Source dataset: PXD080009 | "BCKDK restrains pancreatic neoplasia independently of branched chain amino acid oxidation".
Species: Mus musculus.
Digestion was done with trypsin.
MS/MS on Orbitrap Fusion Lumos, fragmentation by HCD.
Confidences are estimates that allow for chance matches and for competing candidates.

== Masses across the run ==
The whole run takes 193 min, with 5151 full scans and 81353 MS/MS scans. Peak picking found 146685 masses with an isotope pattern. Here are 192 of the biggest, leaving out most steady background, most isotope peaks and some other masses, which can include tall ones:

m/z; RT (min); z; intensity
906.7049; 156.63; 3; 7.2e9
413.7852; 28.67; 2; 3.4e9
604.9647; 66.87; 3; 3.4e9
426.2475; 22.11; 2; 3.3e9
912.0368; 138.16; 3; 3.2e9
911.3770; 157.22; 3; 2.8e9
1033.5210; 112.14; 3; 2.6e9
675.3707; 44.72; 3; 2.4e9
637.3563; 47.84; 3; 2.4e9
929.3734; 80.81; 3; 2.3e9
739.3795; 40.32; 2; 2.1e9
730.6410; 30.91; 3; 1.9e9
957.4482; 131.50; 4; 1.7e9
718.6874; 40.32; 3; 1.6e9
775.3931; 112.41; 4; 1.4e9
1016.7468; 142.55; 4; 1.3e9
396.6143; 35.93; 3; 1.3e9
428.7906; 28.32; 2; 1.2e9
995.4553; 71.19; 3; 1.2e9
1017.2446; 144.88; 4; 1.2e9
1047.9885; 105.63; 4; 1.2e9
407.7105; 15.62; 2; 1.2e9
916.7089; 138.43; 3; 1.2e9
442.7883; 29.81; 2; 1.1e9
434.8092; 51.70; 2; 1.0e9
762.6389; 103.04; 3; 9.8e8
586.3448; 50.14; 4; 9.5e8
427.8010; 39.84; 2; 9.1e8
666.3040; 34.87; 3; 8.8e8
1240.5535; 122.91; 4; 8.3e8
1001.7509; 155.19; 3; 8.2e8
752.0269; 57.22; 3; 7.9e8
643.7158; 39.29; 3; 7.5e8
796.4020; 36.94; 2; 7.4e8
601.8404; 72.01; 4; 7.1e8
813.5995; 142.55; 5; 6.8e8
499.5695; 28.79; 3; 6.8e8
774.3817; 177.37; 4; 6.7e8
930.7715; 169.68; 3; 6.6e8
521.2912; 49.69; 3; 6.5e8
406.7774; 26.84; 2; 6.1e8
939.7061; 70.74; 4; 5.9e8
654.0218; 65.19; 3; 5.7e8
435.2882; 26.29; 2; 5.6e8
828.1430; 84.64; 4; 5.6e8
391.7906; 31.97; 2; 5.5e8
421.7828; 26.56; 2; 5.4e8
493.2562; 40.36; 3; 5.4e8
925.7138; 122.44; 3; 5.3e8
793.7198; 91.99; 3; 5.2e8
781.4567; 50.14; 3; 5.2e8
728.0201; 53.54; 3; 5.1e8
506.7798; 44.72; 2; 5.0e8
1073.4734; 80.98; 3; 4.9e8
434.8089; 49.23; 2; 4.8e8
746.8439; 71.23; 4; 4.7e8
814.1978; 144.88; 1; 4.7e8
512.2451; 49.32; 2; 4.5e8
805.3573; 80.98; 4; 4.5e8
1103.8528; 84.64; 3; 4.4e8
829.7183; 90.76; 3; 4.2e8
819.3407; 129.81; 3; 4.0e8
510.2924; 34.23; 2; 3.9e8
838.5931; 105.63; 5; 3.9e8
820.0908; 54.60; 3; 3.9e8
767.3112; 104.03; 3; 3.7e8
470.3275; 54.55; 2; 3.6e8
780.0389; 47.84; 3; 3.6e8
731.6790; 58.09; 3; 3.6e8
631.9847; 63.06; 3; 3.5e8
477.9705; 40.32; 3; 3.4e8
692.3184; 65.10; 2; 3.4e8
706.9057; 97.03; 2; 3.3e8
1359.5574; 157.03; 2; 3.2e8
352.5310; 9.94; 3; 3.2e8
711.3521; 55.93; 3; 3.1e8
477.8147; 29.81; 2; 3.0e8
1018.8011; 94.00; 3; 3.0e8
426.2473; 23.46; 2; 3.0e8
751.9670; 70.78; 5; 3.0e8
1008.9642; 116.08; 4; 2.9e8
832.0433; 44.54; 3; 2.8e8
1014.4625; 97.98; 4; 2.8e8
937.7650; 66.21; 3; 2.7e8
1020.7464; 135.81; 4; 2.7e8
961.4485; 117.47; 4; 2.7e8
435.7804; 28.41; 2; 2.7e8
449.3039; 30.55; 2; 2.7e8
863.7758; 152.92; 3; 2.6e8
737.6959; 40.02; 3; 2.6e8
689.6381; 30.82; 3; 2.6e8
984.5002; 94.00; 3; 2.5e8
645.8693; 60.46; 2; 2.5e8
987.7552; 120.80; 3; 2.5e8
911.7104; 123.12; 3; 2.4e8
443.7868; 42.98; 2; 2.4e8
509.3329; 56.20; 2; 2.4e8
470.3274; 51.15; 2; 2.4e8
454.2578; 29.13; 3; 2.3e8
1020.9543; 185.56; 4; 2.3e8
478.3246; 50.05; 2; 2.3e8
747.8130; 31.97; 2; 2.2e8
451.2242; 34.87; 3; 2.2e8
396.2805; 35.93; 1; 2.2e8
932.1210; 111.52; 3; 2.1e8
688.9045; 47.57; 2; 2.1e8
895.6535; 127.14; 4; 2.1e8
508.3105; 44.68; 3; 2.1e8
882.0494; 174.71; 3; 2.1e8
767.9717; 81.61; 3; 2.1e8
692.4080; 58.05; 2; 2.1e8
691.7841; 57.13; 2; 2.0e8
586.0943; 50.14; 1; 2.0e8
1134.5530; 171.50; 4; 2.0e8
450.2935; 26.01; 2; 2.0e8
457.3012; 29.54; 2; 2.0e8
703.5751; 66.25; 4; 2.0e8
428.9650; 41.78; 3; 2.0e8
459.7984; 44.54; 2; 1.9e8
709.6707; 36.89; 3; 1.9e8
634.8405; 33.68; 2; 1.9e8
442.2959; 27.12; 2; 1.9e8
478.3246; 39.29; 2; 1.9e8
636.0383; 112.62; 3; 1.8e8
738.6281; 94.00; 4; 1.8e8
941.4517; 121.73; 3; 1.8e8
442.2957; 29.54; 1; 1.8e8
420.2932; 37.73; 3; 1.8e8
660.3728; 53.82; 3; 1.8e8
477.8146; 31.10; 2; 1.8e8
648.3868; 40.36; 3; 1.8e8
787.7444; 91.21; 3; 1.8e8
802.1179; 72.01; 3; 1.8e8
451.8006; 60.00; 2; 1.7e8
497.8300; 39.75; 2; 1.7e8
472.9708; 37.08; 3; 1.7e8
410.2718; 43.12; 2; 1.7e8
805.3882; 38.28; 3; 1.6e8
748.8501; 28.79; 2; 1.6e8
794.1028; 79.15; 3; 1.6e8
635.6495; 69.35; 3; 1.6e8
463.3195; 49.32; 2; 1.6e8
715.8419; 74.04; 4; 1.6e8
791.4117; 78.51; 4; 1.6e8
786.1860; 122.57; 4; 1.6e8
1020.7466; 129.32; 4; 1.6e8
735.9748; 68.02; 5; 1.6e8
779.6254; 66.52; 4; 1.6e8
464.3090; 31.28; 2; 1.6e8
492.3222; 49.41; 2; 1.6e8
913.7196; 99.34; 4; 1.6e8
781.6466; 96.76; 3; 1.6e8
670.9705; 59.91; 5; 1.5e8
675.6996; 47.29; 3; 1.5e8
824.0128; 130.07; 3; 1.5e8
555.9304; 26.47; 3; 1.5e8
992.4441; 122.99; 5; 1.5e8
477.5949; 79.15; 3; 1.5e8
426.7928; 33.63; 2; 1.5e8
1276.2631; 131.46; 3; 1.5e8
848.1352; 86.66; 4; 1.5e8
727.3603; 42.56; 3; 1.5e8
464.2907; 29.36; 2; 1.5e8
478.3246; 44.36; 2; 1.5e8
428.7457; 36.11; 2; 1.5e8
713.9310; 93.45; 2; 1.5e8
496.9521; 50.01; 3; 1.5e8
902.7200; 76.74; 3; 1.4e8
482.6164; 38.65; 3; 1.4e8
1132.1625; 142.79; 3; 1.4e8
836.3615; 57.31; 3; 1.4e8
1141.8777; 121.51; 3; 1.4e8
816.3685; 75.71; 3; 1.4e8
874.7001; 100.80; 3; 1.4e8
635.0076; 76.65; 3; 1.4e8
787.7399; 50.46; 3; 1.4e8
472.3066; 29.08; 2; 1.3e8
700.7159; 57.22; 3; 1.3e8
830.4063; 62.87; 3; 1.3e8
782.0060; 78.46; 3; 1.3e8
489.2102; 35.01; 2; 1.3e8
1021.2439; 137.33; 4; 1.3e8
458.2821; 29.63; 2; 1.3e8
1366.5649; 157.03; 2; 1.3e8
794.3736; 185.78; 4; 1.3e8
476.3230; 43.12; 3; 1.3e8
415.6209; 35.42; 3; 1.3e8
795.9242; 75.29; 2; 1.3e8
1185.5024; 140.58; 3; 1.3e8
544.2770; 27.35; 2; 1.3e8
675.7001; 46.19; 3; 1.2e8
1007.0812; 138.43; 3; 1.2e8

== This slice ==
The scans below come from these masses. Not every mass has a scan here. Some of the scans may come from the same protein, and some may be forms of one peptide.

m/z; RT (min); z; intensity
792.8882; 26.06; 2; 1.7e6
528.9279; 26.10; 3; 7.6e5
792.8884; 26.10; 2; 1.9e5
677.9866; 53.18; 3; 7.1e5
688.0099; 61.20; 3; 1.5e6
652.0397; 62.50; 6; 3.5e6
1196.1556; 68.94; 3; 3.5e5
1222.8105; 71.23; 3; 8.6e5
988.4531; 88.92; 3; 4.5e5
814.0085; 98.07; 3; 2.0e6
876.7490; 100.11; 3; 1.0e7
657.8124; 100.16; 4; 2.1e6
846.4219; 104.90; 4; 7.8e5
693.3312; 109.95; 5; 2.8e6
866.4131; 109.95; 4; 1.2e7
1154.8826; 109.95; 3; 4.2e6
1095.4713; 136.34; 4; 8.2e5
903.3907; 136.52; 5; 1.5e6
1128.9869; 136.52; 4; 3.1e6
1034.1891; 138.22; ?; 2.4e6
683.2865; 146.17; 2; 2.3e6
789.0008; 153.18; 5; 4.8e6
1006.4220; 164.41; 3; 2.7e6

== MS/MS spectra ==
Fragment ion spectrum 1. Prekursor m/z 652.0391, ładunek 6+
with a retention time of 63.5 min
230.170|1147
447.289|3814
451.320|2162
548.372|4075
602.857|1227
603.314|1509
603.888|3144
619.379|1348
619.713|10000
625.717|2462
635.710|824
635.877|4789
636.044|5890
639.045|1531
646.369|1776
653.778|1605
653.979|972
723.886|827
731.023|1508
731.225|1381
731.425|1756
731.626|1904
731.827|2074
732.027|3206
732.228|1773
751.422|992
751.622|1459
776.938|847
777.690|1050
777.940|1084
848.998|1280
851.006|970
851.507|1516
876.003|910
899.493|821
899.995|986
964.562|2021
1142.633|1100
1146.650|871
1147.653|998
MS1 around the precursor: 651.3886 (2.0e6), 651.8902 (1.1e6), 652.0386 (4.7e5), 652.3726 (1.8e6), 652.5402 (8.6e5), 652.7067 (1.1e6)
Ion assignments:
ion	m/z
y1 +K[TMTpro]	451.320
y2 +P	548.372
y5 +VAT[Phospho]	899.493
precursor-H3PO4(6+)	635.710
Rank 1: [TMTpro]-S[Phospho]PLSK[TMTpro]PAVT[Phospho]PK[TMTpro]PSAAK[TMTpro]AVAT[Phospho]PK[TMTpro]
Chance of being right: 25%
Other contenders: [TMTpro]-SPLS[Phospho]K[TMTpro]PAVT[Phospho]PK[TMTpro]PSAAK[TMTpro]AVAT[Phospho]PK[TMTpro] (10%); [TMTpro]-S[Phospho]PLS[Phospho]K[TMTpro]PAVTPK[TMTpro]PSAAK[TMTpro]AVAT[Phospho]PK[TMTpro] (10%); [TMTpro]-S[Phospho]PLSK[TMTpro]PAVTPK[TMTpro]PS[Phospho]AAK[TMTpro]AVAT[Phospho]PK[TMTpro] (5%)
The fragments leave the site open.
Source protein: EG331392 protein (Gm5124, B2RQA0), if the peptide is right

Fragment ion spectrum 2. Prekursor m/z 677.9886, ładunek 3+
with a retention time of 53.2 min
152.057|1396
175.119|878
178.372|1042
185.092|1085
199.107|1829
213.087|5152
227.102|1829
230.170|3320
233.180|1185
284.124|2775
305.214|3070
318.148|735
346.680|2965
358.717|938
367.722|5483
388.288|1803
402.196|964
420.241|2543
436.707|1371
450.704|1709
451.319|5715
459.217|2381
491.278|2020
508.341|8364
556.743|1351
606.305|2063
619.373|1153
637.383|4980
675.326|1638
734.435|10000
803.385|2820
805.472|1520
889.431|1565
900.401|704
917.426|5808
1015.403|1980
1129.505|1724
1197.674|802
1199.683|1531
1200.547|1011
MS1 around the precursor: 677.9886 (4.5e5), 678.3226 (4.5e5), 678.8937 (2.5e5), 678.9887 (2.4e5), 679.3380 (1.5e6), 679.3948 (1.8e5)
Ion assignments:
ion	m/z
y1 +K[TMTpro]	451.319
y2 +G	508.341
y3 +E	637.383
y4 +P	734.435
y4(2+)	367.722
y5 +A	805.472
b1 +[TMTpro]-D	420.241
b2 +A	491.278
b3 +D	606.305
b6 +S[Phospho]QN	1015.403
y3-H2O	619.373
y4-H2O(2+)	358.717
b4-H3PO4	675.326
b5-H3PO4	803.385
b6-H3PO4	917.426
b8-H3PO4	1129.505
b9-H3PO4	1200.547
PD-CO internal	185.092
PE-CO internal	199.107
PD internal	213.087
PE internal	227.102
PDA internal	284.124
tag ion	305.214
Rank 1: [TMTpro]-DADS[Phospho]QNPDAPEGK[TMTpro]
Chance of being right: 99%
Other contenders: none
Source protein: Coatomer subunit alpha (Copa, Q8CIE6)

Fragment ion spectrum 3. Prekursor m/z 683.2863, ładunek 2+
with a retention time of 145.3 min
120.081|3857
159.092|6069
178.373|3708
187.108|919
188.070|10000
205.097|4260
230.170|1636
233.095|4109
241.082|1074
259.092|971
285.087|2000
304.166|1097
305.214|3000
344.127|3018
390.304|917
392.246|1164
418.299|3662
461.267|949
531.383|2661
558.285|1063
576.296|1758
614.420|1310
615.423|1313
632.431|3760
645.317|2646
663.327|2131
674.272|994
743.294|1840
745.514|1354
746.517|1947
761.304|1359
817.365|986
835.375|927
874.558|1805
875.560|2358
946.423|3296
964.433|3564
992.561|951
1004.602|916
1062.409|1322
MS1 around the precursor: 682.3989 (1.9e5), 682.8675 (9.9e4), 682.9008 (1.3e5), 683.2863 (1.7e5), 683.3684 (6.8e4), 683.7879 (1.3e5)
Ion assignments:
ion	m/z
y1 +W	205.097
y2 +V	304.166
b1 +[TMTpro]-S	392.246
b3 +S[Phospho]D	674.272
b4 +S	761.304
b6 +WD	1062.409
b2-H3PO4	461.267
b3-H3PO4	576.296
b4-H3PO4	663.327
b4-H2O	743.294
b6-H3PO4	964.433
imm(W)	159.092
tag ion	305.214
Rank 1: [TMTpro]-SS[Phospho]DSWDVW
Chance of being right: 98%
Other contenders: none
Source protein: ADP-ribosylation factor GTPase-activating protein 1 (Arfgap1, Q9EPJ9)

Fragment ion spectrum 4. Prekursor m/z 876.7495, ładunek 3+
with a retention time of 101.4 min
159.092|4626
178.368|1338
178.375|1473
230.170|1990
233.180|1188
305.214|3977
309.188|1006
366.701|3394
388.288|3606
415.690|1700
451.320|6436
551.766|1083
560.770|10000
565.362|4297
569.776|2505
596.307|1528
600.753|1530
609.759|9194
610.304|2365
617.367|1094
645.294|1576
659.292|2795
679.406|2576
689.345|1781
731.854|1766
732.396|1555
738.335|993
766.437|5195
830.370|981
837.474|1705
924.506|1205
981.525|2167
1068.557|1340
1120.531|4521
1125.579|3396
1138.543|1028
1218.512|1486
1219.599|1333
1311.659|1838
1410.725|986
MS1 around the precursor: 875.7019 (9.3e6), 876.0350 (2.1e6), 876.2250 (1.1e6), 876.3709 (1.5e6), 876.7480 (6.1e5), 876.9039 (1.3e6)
Ion assignments:
ion	m/z
y1 +K[TMTpro]	451.320
y2 +N	565.362
y3 +N	679.406
y4 +S	766.437
y5 +A	837.474
y6 +S	924.506
y7 +G	981.525
y8 +S	1068.557
y9 +G	1125.579
y10 +W	1311.659
y11 +V	1410.725
b4	830.370
b4(2+)	415.690
b7 +SWD	1218.512
b7(2+)	609.759
b8(2+) +V	659.292
b2-H2O	610.304
b3-H3PO4	617.367
b3-H3PO4(2+)	309.188
b4-H3PO4	732.396
b4-H3PO4(2+)	366.701
b7-H3PO4	1120.531
b7-H3PO4(2+)	560.770
b7-H2O(2+)	600.753
b8-H3PO4	1219.599
b10-H3PO4(2+)	731.854
imm(W)	159.092
tag ion	305.214
Rank 1: [TMTpro]-RS[Phospho]SDSWDVWGSGSASNNK[TMTpro]
Chance of being right: 60%
Other contenders: [TMTpro]-RSS[Phospho]DSWDVWGSGSASNNK[TMTpro] (40%)
The fragments leave the site open.
Source protein: ADP-ribosylation factor GTPase-activating protein 1 (Arfgap1, Q9EPJ9)

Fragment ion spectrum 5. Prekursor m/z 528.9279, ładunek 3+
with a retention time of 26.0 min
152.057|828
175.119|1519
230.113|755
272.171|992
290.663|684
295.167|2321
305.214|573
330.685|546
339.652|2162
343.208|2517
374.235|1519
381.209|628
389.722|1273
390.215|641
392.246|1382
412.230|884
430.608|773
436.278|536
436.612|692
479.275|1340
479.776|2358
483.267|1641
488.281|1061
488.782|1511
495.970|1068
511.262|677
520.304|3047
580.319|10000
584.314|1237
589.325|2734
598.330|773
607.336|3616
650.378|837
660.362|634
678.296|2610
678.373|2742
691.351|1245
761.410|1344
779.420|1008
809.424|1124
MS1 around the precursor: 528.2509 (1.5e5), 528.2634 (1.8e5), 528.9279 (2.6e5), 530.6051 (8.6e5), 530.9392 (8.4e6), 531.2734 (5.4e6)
Ion assignments:
ion	m/z
y1 +R	175.119
y3 +PA	343.208
y6 +PAS[Phospho]	678.296
y6(2+)	339.652
b1 +[TMTpro]-S	392.246
b2 +Q	520.304
b3 +S	607.336
b4 +A	678.373
b5 +T	779.420
y4-H3PO4	412.230
y5-H3PO4	483.267
y6-H3PO4	580.319
y6-H3PO4(2+)	290.663
y8-H3PO4	809.424
b3-H2O	589.325
b4-H2O	660.362
b5-H2O	761.410
a4	650.378
TQ internal	230.113
tag ion	305.214
Rank 1: [TMTpro]-SQSATQPAS[Phospho]PAR
Chance of being right: 99%
Other contenders: none
Source protein: Alpha-ketoglutarate-dependent dioxygenase alkB homolog 3 (Alkbh3, Q8K1E6)

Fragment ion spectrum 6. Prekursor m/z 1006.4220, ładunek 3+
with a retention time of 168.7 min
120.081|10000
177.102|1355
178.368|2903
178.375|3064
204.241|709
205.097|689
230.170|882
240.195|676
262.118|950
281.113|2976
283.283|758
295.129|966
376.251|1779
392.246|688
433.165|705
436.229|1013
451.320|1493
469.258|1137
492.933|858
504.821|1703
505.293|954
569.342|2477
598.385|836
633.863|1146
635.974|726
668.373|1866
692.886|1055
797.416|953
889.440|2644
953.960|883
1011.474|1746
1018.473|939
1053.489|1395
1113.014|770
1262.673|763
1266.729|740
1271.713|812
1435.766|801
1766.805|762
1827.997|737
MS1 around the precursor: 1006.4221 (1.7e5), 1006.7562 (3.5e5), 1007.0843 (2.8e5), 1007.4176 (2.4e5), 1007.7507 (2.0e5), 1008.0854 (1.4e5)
Ion assignments: no ion series assigned
Rank 1: not identified

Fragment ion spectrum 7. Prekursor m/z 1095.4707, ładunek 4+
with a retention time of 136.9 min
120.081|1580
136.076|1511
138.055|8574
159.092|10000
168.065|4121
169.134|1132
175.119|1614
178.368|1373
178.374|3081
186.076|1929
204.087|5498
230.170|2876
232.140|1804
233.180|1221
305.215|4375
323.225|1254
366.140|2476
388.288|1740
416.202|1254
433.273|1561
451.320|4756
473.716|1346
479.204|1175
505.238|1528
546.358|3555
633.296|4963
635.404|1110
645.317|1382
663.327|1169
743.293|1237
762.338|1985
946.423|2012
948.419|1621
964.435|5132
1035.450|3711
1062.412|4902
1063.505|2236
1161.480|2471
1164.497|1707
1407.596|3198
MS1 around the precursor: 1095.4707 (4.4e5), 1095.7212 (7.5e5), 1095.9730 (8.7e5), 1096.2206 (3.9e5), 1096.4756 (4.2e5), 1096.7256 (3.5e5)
Ion assignments:
ion	m/z
y1 +R	175.119
y2 +G	232.140
y5 +SGE	505.238
y7 +GA	633.296
y8 +E	762.338
y9 +W	948.419
y10 +S	1035.450
y11 +E	1164.497
y13 +GW	1407.596
b6	1062.412
b7 +V	1161.480
b4-H3PO4	663.327
b4-H2O	743.293
b6-H3PO4	964.435
b7-H3PO4	1063.505
imm(W)	159.092
tag ion	305.215
Rank 1: [TMTpro]-SS[Phospho]DSWDVWGSGSASN[Deamidated]NK[TMTpro]NSNSDGWESWEGASGEGR
Chance of being right: 25%
Other contenders: [TMTpro]-SS[Phospho]DSWDVWGSGSASNNK[TMTpro]NSN[Deamidated]SDGWESWEGASGEGR (25%); [TMTpro]-SS[Phospho]DSWDVWGSGSASNN[Deamidated]K[TMTpro]NSNSDGWESWEGASGEGR (20%); [TMTpro]-SS[Phospho]DSWDVWGSGSASNNK[TMTpro]N[Deamidated]SNSDGWESWEGASGEGR (20%)
Source protein: ADP-ribosylation factor GTPase-activating protein 1 (Arfgap1, Q9EPJ9)

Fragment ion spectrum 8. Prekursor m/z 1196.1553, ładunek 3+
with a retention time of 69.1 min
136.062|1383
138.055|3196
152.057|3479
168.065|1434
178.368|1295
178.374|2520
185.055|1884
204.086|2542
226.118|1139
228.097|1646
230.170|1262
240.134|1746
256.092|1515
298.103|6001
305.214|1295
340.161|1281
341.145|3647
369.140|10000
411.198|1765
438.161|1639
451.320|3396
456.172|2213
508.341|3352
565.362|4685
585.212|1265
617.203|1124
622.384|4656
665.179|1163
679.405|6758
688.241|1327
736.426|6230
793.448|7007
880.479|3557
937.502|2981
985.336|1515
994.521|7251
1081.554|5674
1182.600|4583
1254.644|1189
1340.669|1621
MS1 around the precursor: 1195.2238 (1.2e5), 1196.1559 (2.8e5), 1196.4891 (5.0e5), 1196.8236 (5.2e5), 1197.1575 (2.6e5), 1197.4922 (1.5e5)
Ion assignments:
ion	m/z
y1 +K[TMTpro]	451.320
y2 +G	508.341
y3 +G	565.362
y4 +G	622.384
y5 +G	679.405
y6 +G	736.426
y7 +G	793.448
y8 +S	880.479
y9 +G	937.502
y10 +G	994.521
y11 +S	1081.554
y12 +T	1182.600
y14 +SA	1340.669
b3-H3PO4	298.103
b4-H3PO4	369.140
b5-H3PO4	456.172
b6-H3PO4	585.212
b6-H2O	665.179
GPA internal	226.118
PAA internal	240.134
tag ion	305.214
Rank 1: [Acetyl]-ADS[Phospho]ASESDTDAAGGGPAAMQSSC[Carbamidomethyl]SATSGGSGGGGGGK[TMTpro]
Chance of being right: 80%
Other contenders: [Acetyl]-ADSAS[Phospho]ESDTDAAGGGPAAMQSSC[Carbamidomethyl]SATSGGSGGGGGGK[TMTpro] (5%)
The fragments leave the site open.
Source protein: Coiled-coil domain-containing protein 6 (Ccdc6, D3YZP9)

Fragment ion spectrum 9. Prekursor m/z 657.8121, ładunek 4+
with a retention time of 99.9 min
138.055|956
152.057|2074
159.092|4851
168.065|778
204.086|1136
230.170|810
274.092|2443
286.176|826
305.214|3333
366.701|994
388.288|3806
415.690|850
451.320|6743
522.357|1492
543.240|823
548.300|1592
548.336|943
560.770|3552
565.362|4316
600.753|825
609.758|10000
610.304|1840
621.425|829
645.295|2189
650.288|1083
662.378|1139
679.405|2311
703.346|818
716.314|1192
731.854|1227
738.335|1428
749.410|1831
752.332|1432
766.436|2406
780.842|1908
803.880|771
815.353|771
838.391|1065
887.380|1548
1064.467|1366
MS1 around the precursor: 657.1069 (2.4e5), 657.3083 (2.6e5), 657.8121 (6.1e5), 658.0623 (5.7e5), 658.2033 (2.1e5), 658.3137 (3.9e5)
Ion assignments:
ion	m/z
y1 +K[TMTpro]	451.320
y2 +N	565.362
y3 +N	679.405
y4 +S	766.436
b4(2+)	415.690
b7(2+) +SWD	609.758
b9(2+) +VW	752.332
b10(2+) +G	780.842
y2-NH3	548.336
y3-NH3	662.378
y4-NH3	749.410
b2-H2O	610.304
b4-H3PO4(2+)	366.701
b6-H2O(2+)	543.240
b7-H3PO4(2+)	560.770
b7-H2O(2+)	600.753
b8-H2O(2+)	650.288
b9-H3PO4(2+)	703.346
b10-H3PO4(2+)	731.854
b11-H2O(2+)	815.353
b12-H3PO4(2+)	803.880
b13-H2O(2+)	887.380
imm(W)	159.092
tag ion	305.214
Rank 1: [TMTpro]-RS[Phospho]SDSWDVWGSGSASNNK[TMTpro]
Chance of being right: 80%
Other contenders: [TMTpro]-RSS[Phospho]DSWDVWGSGSASNNK[TMTpro] (20%)
The fragments leave the site open.
Source protein: ADP-ribosylation factor GTPase-activating protein 1 (Arfgap1, Q9EPJ9)

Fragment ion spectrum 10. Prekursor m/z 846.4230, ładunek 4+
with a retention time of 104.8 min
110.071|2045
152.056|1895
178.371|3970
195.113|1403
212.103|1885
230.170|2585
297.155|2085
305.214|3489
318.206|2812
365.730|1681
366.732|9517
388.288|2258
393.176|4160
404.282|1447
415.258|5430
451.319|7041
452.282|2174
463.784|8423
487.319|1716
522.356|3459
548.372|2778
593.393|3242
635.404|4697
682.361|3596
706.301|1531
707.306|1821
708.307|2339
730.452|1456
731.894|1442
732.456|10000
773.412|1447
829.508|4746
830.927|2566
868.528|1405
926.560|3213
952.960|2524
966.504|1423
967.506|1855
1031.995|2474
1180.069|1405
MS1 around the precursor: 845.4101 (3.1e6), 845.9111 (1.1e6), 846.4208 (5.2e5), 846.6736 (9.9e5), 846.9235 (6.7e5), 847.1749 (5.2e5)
Ion assignments:
ion	m/z
y1 +K[TMTpro]	451.319
y3 +PS	635.404
y3(2+)	318.206
y4 +P	732.456
y4(2+)	366.732
y5 +P	829.508
y5(2+)	415.258
y6 +P	926.560
y6(2+)	463.784
b1 +[TMTpro]-F	452.282
b9(2+)	682.361
b10(2+) +V	731.894
b11-H3PO4(2+)	773.412
b12-H3PO4(2+)	830.927
b14-H3PO4(2+)	952.960
b16-H3PO4(2+)	1031.995
b19-H3PO4(2+)	1180.069
PP internal	195.113
PAQ internal	297.155
tag ion	305.214
Rank 1: [TMTpro]-FPVREDLSDVT[Phospho]DEDTGPAQPPPPSK[TMTpro]
Chance of being right: 95%
Other contenders: none
Source protein: Rab-like protein 6 (Rabl6, Q5U3K5)

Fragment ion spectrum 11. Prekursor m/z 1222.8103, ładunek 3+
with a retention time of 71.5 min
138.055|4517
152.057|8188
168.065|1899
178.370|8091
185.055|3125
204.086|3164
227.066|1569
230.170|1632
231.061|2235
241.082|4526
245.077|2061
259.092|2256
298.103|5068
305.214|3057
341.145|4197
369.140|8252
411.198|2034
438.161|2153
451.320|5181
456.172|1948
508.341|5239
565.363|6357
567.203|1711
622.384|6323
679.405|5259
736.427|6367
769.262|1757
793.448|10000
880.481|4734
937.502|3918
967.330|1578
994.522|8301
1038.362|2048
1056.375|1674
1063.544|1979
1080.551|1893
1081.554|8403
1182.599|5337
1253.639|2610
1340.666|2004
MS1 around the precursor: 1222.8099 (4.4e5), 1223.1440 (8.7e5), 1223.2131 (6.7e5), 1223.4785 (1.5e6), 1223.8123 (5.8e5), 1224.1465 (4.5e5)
Ion assignments:
ion	m/z
y1 +K[TMTpro]	451.320
y2 +G	508.341
y3 +G	565.363
y4 +G	622.384
y5 +G	679.405
y6 +G	736.427
y7 +G	793.448
y8 +S	880.481
y9 +G	937.502
y10 +G	994.522
y11 +S	1081.554
y12 +T	1182.599
y13 +A	1253.639
y14 +S	1340.666
y11-H2O	1063.544
b3-H3PO4	298.103
b4-H3PO4	369.140
b5-H3PO4	456.172
tag ion	305.214
Rank 1: [Acetyl]-ADS[Phospho]ASES[Phospho]DTDAAGGGPAAMQSSC[Carbamidomethyl]SATSGGSGGGGGGK[TMTpro]
Chance of being right: 25%
Other contenders: [Acetyl]-ADS[Phospho]ASESDTDAAGGGPAAMQS[Phospho]SC[Carbamidomethyl]SATSGGSGGGGGGK[TMTpro] (20%); [Acetyl]-ADS[Phospho]ASESDTDAAGGGPAAMQSS[Phospho]C[Carbamidomethyl]SATSGGSGGGGGGK[TMTpro] (10%); [Acetyl]-ADS[Phospho]ASESDT[Phospho]DAAGGGPAAMQSSC[Carbamidomethyl]SATSGGSGGGGGGK[TMTpro] (10%)
The fragments leave the site open.
Source protein: Coiled-coil domain-containing protein 6 (Ccdc6, D3YZP9), if the peptide is right

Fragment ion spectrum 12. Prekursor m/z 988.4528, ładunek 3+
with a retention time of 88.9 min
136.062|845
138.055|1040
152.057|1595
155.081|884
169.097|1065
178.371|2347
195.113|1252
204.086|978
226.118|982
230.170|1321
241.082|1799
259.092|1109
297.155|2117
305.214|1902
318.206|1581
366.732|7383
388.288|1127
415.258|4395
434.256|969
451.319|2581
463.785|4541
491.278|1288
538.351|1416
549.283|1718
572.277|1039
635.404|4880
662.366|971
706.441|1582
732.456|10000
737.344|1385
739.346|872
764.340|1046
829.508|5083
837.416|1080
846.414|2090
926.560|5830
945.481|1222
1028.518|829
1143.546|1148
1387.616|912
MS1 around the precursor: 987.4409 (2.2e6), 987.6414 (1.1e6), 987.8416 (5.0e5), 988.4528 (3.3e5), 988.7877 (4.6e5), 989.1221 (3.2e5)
Against scan 10, the neutral mass is about 419.33 Da lighter. Recurring here: scan 10's y3, y3(2+), y4, y4(2+), y5, y5(2+), y6 and y6(2+).
Ion assignments:
ion	m/z
y1 +K[TMTpro]	451.319
y2 +S	538.351
y3 +P	635.404
y3(2+)	318.206
y4 +P	732.456
y4(2+)	366.732
y5 +P	829.508
y5(2+)	415.258
y6 +P	926.560
y6(2+)	463.785
b1 +[TMTpro]-E	434.256
b2 +D	549.283
b3 +L	662.366
b5-H3PO4	846.414
b6-H3PO4	945.481
GP internal	155.081
PA internal	169.097
PP internal	195.113
QP internal	226.118
PAQ internal	297.155
tag ion	305.214
Rank 1: [TMTpro]-EDLS[Phospho]DVT[Phospho]DEDTGPAQPPPPSK[TMTpro]
Chance of being right: 50%
Other contenders: [TMTpro]-EDLS[Phospho]DVTDEDT[Phospho]GPAQPPPPSK[TMTpro] (50%)
The fragments leave the site open.
Source protein: Rab-like protein 6 (Rabl6, Q5U3K5)

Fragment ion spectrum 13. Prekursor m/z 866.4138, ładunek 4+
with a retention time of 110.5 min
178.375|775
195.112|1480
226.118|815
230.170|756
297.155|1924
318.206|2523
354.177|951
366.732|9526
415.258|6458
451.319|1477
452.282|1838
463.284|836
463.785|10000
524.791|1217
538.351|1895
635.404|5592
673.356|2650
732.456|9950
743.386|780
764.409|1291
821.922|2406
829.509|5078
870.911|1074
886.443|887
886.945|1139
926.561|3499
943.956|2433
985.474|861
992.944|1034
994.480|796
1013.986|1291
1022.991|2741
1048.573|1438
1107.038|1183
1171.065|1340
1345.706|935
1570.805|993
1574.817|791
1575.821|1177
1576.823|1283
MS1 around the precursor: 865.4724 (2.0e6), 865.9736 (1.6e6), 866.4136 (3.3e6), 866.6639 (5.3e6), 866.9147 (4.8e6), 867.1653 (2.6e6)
Relative to scan 10, the neutral mass is about 79.96 Da heavier. Recurring here: that scan's y3, y3(2+), y4, y4(2+), y5, y5(2+), y6 and y6(2+).
Ion assignments:
ion	m/z
y1 +K[TMTpro]	451.319
y2 +S	538.351
y3 +P	635.404
y3(2+)	318.206
y4 +P	732.456
y4(2+)	366.732
y5 +P	829.509
y5(2+)	415.258
y6 +P	926.561
y6(2+)	463.785
b1 +[TMTpro]-F	452.282
b6	1048.573
b6(2+)	524.791
b9-H3PO4	1345.706
b9-H3PO4(2+)	673.356
b12-H3PO4(2+)	870.911
b14-H3PO4(2+)	992.944
PP internal	195.112
QP internal	226.118
PAQ internal	297.155
GPAQ internal	354.177
Rank 1: [TMTpro]-FPVREDLS[Phospho]DVT[Phospho]DEDTGPAQPPPPSK[TMTpro]
Chance of being right: 90%
Other contenders: none
Source protein: Rab-like protein 6 (Rabl6, Q5U3K5)

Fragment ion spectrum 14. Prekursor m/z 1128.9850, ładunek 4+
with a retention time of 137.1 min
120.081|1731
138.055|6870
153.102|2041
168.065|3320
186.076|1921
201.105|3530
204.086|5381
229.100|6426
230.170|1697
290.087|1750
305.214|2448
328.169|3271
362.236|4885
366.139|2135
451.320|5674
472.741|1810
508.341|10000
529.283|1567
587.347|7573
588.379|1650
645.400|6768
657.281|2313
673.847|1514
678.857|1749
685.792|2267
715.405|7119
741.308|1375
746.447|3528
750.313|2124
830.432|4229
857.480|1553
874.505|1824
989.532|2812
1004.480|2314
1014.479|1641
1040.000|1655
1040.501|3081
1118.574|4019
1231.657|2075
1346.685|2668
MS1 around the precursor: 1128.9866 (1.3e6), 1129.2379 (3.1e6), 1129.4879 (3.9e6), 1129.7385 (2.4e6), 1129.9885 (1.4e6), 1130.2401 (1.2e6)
Ion assignments:
ion	m/z
y1 +K[TMTpro]	451.320
y2 +G	508.341
y3 +H	645.400
y4 +T	746.447
y5 +Q	874.505
y6 +D	989.532
y7 +E	1118.574
y8 +I	1231.657
y9 +D	1346.685
y9(2+)	673.847
y15(2+)	1004.480
y16(2+) +A	1040.000
b1 +[TMTpro]-G	362.236
b3 +PQ	587.347
b4 +Q	715.405
b5 +D	830.432
y5-NH3	857.480
b7-H3PO4	1014.479
PM-CO internal	201.105
PM internal	229.100
PMV internal	328.169
imm(F)	120.081
tag ion	305.214
y16(2+) 13C	1040.501
Rank 1: [TMTpro]-GPQQDS[Phospho]DS[Phospho]DDGEALGGNPMVAGFQDDVDIEDQTHGK[TMTpro]
Chance of being right: 90%
Other contenders: none
Source protein: Rab-like protein 6 (Rabl6, Q5U3K5)

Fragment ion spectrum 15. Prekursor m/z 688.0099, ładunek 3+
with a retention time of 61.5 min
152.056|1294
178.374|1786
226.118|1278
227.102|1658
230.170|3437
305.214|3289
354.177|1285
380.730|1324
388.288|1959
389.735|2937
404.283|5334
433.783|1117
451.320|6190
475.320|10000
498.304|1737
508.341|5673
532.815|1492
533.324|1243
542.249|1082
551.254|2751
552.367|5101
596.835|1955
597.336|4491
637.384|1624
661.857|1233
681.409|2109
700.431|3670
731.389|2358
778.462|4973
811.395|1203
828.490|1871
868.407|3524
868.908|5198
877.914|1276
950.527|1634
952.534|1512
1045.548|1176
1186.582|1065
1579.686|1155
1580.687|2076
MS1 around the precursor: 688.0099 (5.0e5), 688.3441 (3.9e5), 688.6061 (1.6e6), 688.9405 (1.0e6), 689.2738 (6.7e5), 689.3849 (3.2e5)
Ion assignments:
ion	m/z
y1 +K[TMTpro]	451.320
y2 +T	552.367
y3 +E	681.409
y4 +P	778.462
y4(2+)	389.735
b1 +[TMTpro]-V	404.283
b2 +A	475.320
b4 +PQ	700.431
b5 +Q	828.490
y4-H2O(2+)	380.730
b8-H3PO4	1186.582
PQ internal	226.118
EP internal	227.102
PQQ internal	354.177
tag ion	305.214
Rank 1: [TMTpro]-VAPQQC[Carbamidomethyl]S[Phospho]EPETK[TMTpro]
Chance of being right: 99%
Other contenders: none
Source protein: Rab-like protein 6 (Rabl6, Q5U3K5)

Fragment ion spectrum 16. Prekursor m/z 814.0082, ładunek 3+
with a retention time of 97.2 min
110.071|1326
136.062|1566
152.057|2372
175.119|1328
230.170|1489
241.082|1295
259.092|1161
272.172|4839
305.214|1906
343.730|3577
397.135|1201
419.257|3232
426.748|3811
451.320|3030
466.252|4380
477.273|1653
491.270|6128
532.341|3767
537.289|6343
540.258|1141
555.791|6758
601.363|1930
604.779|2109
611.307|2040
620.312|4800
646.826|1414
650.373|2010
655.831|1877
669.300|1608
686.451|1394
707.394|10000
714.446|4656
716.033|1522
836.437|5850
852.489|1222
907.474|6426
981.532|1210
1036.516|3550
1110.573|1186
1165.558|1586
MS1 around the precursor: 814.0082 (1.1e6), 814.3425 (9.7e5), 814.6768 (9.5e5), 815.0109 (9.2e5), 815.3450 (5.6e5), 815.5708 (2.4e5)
Ion assignments:
ion	m/z
y1 +R	175.119
y2 +P	272.172
y4 +GH	466.252
y5 +A	537.289
y6 +L	650.373
y7 +G	707.394
y8 +E	836.437
y9 +A	907.474
y10 +E	1036.516
y11 +E	1165.558
b1 +[TMTpro]-N	419.257
b2 +I	532.341
b3-H3PO4	601.363
b4-H3PO4	714.446
EE-H2O internal	241.082
EE internal	259.092
imm(H)	110.071
tag ion	305.214
Rank 1: [TMTpro]-NIS[Phospho]LS[Phospho]S[Phospho]EEEAEGLAGHPR
Chance of being right: 98%
Other contenders: none
Source protein: Rab-like protein 6 (Rabl6, Q5U3K5)

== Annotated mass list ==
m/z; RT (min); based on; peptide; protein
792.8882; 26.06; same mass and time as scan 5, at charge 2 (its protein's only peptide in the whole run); [TMTpro]-SQSATQPAS[Phospho]PAR; Alkbh3 (rests on one peptide)
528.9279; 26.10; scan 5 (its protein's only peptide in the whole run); [TMTpro]-SQSATQPAS[Phospho]PAR; Alkbh3 (rests on one peptide)
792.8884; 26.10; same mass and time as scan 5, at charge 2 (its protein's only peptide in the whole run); [TMTpro]-SQSATQPAS[Phospho]PAR; Alkbh3 (rests on one peptide)
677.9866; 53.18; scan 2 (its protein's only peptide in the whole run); [TMTpro]-DADS[Phospho]QNPDAPEGK[TMTpro]; Copa (rests on one peptide)
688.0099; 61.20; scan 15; [TMTpro]-VAPQQC[Carbamidomethyl]S[Phospho]EPETK[TMTpro]; Rabl6
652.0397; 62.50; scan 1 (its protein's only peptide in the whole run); [TMTpro]-S[Phospho]PLSK[TMTpro]PAVT[Phospho]PK[TMTpro]PSAAK[TMTpro]AVAT[Phospho]PK[TMTpro] (only a guess); EG331392 protein (B2RQA0), if the peptide is right (rests on one peptide)
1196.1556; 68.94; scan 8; [Acetyl]-ADS[Phospho]ASESDTDAAGGGPAAMQSSC[Carbamidomethyl]SATSGGSGGGGGGK[TMTpro] (site uncertain); Ccdc6
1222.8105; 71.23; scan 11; [Acetyl]-ADS[Phospho]ASES[Phospho]DTDAAGGGPAAMQSSC[Carbamidomethyl]SATSGGSGGGGGGK[TMTpro] (only a guess); Ccdc6, if the peptide is right
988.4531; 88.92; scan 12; [TMTpro]-EDLS[Phospho]DVT[Phospho]DEDTGPAQPPPPSK[TMTpro] (site uncertain); Rabl6
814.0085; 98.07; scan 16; [TMTpro]-NIS[Phospho]LS[Phospho]S[Phospho]EEEAEGLAGHPR; Rabl6
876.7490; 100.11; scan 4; [TMTpro]-RS[Phospho]SDSWDVWGSGSASNNK[TMTpro] (site uncertain); Arfgap1
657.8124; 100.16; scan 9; [TMTpro]-RS[Phospho]SDSWDVWGSGSASNNK[TMTpro] (site uncertain); Arfgap1
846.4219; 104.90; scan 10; [TMTpro]-FPVREDLSDVT[Phospho]DEDTGPAQPPPPSK[TMTpro]; Rabl6
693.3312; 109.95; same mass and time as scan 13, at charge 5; [TMTpro]-FPVREDLS[Phospho]DVT[Phospho]DEDTGPAQPPPPSK[TMTpro]; Rabl6
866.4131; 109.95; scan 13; [TMTpro]-FPVREDLS[Phospho]DVT[Phospho]DEDTGPAQPPPPSK[TMTpro]; Rabl6
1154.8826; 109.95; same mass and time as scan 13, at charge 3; [TMTpro]-FPVREDLS[Phospho]DVT[Phospho]DEDTGPAQPPPPSK[TMTpro]; Rabl6
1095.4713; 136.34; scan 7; [TMTpro]-SS[Phospho]DSWDVWGSGSASN[Deamidated]NK[TMTpro]NSNSDGWESWEGASGEGR (uncertain); Arfgap1
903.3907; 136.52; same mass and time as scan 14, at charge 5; [TMTpro]-GPQQDS[Phospho]DS[Phospho]DDGEALGGNPMVAGFQDDVDIEDQTHGK[TMTpro]; Rabl6
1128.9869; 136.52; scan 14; [TMTpro]-GPQQDS[Phospho]DS[Phospho]DDGEALGGNPMVAGFQDDVDIEDQTHGK[TMTpro]; Rabl6
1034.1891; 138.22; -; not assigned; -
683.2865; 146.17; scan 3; [TMTpro]-SS[Phospho]DSWDVW; Arfgap1
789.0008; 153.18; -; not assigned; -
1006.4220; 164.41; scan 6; not assigned; -

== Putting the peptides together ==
- Scans 3, 4, 7 and 9: 3 peptides of ADP-ribosylation factor GTPase-activating protein 1 (Arfgap1, Q9EPJ9). These scans cover residues 358-393 of its 414 residues.
- Scans 10, 12, 13, 14, 15 and 16: 5 peptides of Rab-like protein 6 (Rabl6, Q5U3K5). These scans cover residues 431-466, 478-507 and 587-611 of its 725 residues.